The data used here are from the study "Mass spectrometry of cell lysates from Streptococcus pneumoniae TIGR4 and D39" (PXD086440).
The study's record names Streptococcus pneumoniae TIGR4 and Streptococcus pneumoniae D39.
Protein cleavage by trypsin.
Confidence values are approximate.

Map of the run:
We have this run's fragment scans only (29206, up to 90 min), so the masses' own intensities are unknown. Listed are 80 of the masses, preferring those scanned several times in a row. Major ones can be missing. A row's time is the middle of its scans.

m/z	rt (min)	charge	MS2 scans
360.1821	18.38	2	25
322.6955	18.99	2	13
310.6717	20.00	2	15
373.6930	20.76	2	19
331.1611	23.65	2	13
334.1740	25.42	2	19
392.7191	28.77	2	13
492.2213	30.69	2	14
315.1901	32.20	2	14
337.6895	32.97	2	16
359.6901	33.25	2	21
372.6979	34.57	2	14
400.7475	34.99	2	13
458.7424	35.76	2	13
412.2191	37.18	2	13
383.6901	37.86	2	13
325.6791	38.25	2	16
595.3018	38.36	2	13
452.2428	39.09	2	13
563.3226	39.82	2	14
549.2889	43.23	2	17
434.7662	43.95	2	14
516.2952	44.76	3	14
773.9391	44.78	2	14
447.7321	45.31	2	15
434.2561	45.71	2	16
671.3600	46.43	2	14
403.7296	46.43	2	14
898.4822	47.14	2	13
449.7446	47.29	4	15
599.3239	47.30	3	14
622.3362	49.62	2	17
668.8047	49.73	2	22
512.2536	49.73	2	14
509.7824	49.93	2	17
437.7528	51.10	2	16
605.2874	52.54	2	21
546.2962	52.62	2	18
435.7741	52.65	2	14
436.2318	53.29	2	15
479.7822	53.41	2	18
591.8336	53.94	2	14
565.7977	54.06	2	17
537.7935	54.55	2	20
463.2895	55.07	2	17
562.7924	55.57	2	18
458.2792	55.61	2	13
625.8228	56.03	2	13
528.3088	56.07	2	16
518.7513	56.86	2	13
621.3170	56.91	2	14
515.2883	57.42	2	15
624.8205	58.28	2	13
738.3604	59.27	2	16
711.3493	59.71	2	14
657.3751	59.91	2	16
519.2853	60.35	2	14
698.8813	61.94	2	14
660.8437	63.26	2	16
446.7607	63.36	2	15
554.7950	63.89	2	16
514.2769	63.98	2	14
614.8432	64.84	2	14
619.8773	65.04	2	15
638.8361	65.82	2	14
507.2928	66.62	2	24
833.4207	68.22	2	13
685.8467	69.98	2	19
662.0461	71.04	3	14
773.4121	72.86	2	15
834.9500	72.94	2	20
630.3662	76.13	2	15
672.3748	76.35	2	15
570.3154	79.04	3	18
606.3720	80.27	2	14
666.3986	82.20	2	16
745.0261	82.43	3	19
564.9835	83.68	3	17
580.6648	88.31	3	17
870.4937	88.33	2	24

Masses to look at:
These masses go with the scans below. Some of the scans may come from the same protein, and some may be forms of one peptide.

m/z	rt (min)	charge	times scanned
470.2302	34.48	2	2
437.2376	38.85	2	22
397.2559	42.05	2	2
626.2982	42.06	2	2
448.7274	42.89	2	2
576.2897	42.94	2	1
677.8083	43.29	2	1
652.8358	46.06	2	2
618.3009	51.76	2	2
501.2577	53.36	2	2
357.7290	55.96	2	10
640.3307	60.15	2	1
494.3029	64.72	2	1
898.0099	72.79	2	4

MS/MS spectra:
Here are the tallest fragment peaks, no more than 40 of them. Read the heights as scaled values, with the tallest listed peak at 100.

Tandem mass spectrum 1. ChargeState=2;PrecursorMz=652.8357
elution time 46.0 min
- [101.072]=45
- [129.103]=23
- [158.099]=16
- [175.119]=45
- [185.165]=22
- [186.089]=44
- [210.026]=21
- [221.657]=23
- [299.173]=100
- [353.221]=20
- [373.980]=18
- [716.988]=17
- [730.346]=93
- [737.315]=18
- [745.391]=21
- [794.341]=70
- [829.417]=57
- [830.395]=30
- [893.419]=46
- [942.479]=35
Best candidate: IGQLVGQM[Oxidation]ASER
How sure: 45%
Not ruled out: LGQLVGQM[Oxidation]ASER 45%
These differ only by I and L, which have the same mass.
Assignments (top candidate):
299.17 → b3
730.35 → y7-CH4SO
794.34 → y7
829.42 → y8-CH4SO
893.42 → y8
175.12 → y1
101.07 → Imm-Q
737.32 → y6

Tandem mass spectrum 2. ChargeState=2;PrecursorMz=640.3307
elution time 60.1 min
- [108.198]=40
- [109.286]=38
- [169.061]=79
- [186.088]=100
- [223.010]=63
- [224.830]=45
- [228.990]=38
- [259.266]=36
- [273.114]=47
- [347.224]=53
Best candidate: GQSFDVVAETVK
How sure: 90%
Not ruled out: none found
Assignments:
186.09 → b2
169.06 → b2-NH3
347.22 → y3
273.11 → b3

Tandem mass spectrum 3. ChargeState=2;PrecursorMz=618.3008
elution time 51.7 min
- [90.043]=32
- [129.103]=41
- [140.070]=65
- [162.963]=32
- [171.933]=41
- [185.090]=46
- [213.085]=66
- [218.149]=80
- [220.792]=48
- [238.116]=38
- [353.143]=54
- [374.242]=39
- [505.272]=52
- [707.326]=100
Best candidate: ETANLSDMGVAK
How sure: 90%
Not ruled out: none found
Assignments:
707.33 → y7
218.15 → y2
213.09 → b2-H2O
505.27 → y5
129.10 → y1-H2O
374.24 → y4

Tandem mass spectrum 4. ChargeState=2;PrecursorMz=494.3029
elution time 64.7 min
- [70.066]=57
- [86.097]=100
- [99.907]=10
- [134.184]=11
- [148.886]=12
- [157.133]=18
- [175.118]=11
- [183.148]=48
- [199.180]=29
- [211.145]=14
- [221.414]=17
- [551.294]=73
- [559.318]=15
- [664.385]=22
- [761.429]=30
Best candidate: ILPLGGYVR
How sure: 99%
Not ruled out: none found
Assignments:
86.10 → Imm-L/I
551.29 → y5
70.07 → Imm-P
183.15 → internal LP-CO
761.43 → y7
199.18 → a2
664.39 → y6
211.15 → internal LP
175.12 → y1

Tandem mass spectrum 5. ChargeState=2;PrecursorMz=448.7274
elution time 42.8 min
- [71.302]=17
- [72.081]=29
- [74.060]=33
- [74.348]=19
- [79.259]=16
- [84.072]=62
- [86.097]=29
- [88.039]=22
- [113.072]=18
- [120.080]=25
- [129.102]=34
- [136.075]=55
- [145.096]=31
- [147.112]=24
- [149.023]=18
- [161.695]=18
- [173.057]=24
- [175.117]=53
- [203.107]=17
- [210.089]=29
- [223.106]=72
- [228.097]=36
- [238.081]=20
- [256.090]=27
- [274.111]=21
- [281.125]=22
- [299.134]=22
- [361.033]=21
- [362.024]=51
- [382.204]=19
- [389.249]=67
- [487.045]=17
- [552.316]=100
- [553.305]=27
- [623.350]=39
Best candidate: DGTAYTIR
How sure: 99%
Not ruled out: none found
Assignments:
552.32 → y4
389.25 → y3
136.08 → Imm-Y
175.12 → y1
623.35 → y5
74.06 → Imm-T
86.10 → Imm-L/I
256.09 → b3-H2O
173.06 → b2
88.04 → a1
382.20 → y7-H2O 2+

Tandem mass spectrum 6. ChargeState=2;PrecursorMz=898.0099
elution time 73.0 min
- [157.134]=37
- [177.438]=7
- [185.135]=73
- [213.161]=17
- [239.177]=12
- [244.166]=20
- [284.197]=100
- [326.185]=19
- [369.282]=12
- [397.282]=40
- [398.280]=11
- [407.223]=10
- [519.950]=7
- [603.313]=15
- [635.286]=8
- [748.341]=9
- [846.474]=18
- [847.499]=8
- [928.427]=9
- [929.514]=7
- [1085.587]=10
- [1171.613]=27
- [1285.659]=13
Best candidate: AIVLINPNNPTGALYPK
How sure: 90%
Not ruled out: none found
Assignments:
284.20 → b3
397.28 → b4
157.13 → a2
1171.61 → y11
244.17 → y2
846.47 → y8
213.16 → internal IV
603.31 → internal PTGALY
1285.66 → y12

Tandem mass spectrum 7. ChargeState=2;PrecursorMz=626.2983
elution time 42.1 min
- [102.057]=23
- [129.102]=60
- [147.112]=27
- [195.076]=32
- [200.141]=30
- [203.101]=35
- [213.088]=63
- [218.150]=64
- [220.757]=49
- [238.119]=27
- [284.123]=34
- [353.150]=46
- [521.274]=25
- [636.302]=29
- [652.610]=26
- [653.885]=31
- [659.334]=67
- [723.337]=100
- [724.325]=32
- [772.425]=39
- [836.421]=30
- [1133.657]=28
Against scan 3, the neutral mass is about 16.00 Da heavier. Recurring here: that scan's y2. Moved by the same mass: scan 3's y5 to 521.27, y7 to 723.34.
Best candidate: ETANLSDM[Oxidation]GVAK
How sure: 99%
Not ruled out: none found
Assignments:
723.34 → y7
659.33 → y7-CH4SO
218.15 → y2
213.09 → b2-H2O
129.10 → y1-H2O
772.43 → y8-CH4SO
203.10 → a2
284.12 → b3-H2O
200.14 → y2-H2O
836.42 → y8
636.30 → y6
147.11 → y1
521.27 → y5

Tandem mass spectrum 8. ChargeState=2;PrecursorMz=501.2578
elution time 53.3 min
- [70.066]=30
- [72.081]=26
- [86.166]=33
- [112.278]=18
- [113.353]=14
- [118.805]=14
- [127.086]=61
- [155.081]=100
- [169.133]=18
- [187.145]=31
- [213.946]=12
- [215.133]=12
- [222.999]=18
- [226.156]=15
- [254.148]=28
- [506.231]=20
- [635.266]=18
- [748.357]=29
Best candidate: GPVLEEAMR
How sure: 90%
Not ruled out: none found
Assignments:
155.08 → b2
127.09 → a2
70.07 → Imm-P
748.36 → y6
254.15 → b3
72.08 → Imm-V
506.23 → y4
226.16 → a3

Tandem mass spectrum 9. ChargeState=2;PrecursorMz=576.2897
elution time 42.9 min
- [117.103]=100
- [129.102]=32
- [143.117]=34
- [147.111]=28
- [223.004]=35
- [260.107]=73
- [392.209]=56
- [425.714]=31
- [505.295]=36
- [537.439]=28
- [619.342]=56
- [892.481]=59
Best candidate: VC[Carbamidomethyl]SSVNIGSTK
How sure: 99%
Not ruled out: none found
Assignments:
260.11 → b2
892.48 → y9
392.21 → y4
619.34 → y6
505.30 → y5
129.10 → y1-H2O
147.11 → y1

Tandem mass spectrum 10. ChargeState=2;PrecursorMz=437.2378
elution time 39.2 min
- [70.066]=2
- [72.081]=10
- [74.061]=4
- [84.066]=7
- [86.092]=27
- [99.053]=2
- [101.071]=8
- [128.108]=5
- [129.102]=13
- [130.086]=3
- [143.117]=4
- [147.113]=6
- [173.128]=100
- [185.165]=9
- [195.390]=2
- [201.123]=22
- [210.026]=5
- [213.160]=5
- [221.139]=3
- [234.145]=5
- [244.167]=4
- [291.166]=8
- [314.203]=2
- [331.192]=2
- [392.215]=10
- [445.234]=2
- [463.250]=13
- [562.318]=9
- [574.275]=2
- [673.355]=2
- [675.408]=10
Best candidate: SLVQDSPK
How sure: 99%
Not ruled out: none found
Assignments:
173.13 → a2
201.12 → b2
129.10 → y1-H2O
72.08 → Imm-V
185.17 → internal LV-CO
101.07 → Imm-Q
147.11 → y1
213.16 → internal LV
244.17 → y2
130.09 → y1-NH3
331.19 → y3
673.36 → y6
70.07 → Imm-P
574.28 → y5

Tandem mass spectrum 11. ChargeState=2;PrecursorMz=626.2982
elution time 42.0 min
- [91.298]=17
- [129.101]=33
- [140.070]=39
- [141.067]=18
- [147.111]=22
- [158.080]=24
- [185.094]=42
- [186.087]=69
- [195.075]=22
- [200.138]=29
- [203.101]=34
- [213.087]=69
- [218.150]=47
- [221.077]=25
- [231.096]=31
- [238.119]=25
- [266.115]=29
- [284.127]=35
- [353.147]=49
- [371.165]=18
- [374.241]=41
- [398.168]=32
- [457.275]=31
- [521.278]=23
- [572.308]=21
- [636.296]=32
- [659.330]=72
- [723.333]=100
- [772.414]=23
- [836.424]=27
Same precursor as scan 7 and at about the same time. The peaks in common include that scan's y1, y2, y5, y6, y7 and y8.
Best candidate: ETANLSDM[Oxidation]GVAK
How sure: 99%
Not ruled out: none found
Assignments:
723.33 → y7
659.33 → y7-CH4SO
186.09 → internal AN
213.09 → b2-H2O
218.15 → y2
374.24 → y4
284.13 → b3-H2O
203.10 → a2
129.10 → y1-H2O
398.17 → b4-H2O
636.30 → y6
231.10 → b2
457.28 → y5-CH4SO
200.14 → y2-H2O
836.42 → y8
521.28 → y5
772.41 → y8-CH4SO
147.11 → y1

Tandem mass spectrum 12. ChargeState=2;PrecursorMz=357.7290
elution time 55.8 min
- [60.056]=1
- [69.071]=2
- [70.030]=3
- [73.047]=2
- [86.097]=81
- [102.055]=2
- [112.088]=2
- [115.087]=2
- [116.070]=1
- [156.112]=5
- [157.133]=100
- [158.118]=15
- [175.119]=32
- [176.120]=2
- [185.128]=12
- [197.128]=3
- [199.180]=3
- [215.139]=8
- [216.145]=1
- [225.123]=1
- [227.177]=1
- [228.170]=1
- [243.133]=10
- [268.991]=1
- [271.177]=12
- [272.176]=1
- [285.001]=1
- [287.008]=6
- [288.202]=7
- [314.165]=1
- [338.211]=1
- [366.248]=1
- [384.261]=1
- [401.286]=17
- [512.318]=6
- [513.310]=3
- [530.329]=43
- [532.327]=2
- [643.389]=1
Best candidate: none found

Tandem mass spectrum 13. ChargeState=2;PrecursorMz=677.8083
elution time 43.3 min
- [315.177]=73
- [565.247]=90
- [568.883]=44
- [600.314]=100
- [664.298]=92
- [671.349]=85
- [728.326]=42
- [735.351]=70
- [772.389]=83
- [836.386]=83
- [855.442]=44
Best candidate: SGINM[Oxidation]TAVADM[Oxidation]GR
How sure: 90%
Not ruled out: none found
Assignments:
600.31 → y6-CH4SO
664.30 → y6
565.25 → y5
671.35 → y7-CH4SO
836.39 → y8
315.18 → y3-CH4SO
735.35 → y7

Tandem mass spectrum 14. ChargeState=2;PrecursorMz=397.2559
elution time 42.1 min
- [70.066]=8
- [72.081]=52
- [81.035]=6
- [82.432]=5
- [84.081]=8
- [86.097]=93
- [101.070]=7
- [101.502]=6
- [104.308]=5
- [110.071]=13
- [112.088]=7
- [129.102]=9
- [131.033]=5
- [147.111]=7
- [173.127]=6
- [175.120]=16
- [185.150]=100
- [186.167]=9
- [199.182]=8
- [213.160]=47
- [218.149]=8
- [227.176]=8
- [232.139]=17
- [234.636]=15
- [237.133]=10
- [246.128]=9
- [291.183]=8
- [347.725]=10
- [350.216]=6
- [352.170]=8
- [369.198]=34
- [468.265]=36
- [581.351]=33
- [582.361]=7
Best candidate: VLLVHGR
How sure: 99%
Not ruled out: none found
Assignments:
86.10 → Imm-L/I
72.08 → Imm-V
213.16 → b2
468.27 → y4
369.20 → y3
581.35 → y5
232.14 → y2
175.12 → y1
234.64 → y4 2+
110.07 → Imm-H
347.73 → y6 2+
237.13 → internal VH
352.17 → y3-NH3
199.18 → internal LL-CO
227.18 → internal LL
291.18 → y5 2+
112.09 → Imm-R-NH3
350.22 → internal LVH

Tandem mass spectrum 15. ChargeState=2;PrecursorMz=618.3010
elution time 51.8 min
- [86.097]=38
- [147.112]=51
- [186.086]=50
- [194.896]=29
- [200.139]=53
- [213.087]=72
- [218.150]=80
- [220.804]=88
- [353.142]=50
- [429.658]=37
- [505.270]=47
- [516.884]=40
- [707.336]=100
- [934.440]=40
Against scan 11, the neutral mass is about 15.99 Da lighter. The peaks in common include that scan's y1 and y2. Shifted by that mass: scan 11's y7 to 707.34.
Best candidate: ETANLSDMGVAK
How sure: 90%
Not ruled out: none found
Assignments:
707.34 → y7
218.15 → y2
213.09 → b2-H2O
200.14 → y2-H2O
147.11 → y1
186.09 → internal AN
86.10 → Imm-L/I

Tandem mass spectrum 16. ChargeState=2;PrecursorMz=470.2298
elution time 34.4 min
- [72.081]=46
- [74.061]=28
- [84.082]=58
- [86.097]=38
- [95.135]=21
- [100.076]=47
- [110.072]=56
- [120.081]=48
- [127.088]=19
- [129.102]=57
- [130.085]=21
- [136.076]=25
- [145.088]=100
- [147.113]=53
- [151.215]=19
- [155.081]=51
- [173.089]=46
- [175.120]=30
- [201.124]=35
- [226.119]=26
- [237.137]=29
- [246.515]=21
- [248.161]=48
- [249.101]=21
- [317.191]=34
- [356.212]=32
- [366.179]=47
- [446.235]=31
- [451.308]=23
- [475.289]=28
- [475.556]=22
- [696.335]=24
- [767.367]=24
Best candidate: ATASYEAAR
How sure: 99%
Not ruled out: none found
Assignments:
155.08 → b2-H2O
173.09 → b2
317.19 → y3
446.24 → y4
175.12 → y1
74.06 → Imm-T
226.12 → b3-H2O
136.08 → Imm-Y
767.37 → y7
696.34 → y6

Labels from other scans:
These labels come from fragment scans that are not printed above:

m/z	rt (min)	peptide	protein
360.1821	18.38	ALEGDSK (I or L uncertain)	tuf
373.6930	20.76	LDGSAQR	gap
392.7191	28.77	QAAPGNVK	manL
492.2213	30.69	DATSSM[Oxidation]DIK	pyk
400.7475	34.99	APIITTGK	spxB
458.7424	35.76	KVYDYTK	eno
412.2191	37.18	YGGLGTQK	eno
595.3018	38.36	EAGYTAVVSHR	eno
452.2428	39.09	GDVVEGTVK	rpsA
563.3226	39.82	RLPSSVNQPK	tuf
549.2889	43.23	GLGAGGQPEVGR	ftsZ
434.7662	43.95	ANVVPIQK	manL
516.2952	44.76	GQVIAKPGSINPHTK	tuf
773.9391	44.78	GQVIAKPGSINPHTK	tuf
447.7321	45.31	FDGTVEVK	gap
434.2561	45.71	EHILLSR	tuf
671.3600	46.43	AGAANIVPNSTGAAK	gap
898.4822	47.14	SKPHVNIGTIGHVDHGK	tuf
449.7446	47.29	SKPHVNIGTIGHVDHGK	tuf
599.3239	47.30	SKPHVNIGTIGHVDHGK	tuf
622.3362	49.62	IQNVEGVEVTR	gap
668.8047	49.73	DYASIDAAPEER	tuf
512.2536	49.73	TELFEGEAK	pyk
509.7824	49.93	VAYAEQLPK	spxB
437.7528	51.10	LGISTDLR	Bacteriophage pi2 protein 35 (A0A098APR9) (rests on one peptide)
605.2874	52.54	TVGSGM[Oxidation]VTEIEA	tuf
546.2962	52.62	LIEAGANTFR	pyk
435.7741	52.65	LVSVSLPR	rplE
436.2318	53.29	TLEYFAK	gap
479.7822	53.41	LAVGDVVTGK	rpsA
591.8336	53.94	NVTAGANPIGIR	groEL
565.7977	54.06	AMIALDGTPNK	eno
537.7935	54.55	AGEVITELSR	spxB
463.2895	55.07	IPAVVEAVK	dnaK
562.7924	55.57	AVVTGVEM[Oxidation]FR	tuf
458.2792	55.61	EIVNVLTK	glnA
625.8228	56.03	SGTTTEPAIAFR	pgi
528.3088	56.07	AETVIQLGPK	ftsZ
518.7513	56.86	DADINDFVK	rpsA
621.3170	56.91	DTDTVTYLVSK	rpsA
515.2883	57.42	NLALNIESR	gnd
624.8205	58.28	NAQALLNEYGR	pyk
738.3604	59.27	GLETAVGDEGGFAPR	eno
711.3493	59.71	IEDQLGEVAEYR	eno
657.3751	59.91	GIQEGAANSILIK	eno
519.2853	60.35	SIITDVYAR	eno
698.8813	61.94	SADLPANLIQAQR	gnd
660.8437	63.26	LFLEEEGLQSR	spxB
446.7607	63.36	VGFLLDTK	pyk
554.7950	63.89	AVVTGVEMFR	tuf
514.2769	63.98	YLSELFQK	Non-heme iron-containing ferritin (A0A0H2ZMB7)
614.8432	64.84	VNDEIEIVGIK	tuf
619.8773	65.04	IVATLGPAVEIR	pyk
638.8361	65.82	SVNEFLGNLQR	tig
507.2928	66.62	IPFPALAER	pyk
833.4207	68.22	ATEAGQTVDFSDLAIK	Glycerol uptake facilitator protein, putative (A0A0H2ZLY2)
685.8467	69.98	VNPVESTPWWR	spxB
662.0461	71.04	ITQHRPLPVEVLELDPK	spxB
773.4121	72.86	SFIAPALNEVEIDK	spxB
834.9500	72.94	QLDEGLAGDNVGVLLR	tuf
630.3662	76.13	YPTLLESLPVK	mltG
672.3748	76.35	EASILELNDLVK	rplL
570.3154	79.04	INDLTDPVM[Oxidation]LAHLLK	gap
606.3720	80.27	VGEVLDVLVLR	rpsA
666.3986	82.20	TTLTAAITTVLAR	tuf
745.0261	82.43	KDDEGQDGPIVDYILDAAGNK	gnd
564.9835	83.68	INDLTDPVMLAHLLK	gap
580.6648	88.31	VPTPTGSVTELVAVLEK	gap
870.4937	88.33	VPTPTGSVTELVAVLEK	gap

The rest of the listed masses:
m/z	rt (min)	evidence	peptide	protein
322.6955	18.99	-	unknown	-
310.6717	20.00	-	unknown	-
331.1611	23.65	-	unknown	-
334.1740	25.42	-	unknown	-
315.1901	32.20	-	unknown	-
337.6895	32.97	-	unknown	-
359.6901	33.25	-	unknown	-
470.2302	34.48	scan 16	ATASYEAAR	sufS
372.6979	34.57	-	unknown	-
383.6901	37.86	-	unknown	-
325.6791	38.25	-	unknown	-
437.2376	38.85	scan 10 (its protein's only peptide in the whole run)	SLVQDSPK	Membrane protein, putative (A0A0H2ZPE7) (rests on one peptide)
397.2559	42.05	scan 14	VLLVHGR	alanine transaminase (A0A0H2ZPC0)
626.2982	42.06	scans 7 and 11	ETANLSDM[Oxidation]GVAK	SP_0239 (or a close relative)
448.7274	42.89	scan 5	DGTAYTIR	spr0242 (or a close relative)
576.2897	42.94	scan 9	VC[Carbamidomethyl]SSVNIGSTK	SP_0239 (or a close relative)
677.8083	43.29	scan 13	SGINM[Oxidation]TAVADM[Oxidation]GR	SP_0239 (or a close relative)
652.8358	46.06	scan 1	IGQLVGQM[Oxidation]ASER (I or L uncertain)	SP_0239 (or a close relative)
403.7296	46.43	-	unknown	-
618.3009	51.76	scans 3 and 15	ETANLSDMGVAK	SP_0239 (or a close relative)
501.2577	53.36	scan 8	GPVLEEAMR	alanine transaminase (A0A0H2ZPC0)
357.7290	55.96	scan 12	unknown	-
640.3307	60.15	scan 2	GQSFDVVAETVK	SP_0239 (or a close relative)
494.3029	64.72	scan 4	ILPLGGYVR	spr0242 (or a close relative)
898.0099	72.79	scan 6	AIVLINPNNPTGALYPK	alanine transaminase (A0A0H2ZPC0)

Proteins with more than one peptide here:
- Scans 1, 2, 3, 7, 9, 11, 13 and 15: 5 peptides of UPF0210 protein SP_0239 (SP_0239, Q97ST4). These scans cover residues 143-166, 170-181, 228-239 and 248-259 of its 445 residues. Each could also come from a close relative.
- Scans 4 and 5: 2 peptides of Putative zinc metalloprotease spr0242 (spr0242, Q8DRB1). These scans cover residues 51-67 of its 419 residues. Each could also come from a close relative.
- Scans 6, 8 and 14: 3 peptides of alanine transaminase (SPD_1791, A0A0H2ZPC0). These scans cover residues 19-27, 171-187 and 361-367 of its 404 residues.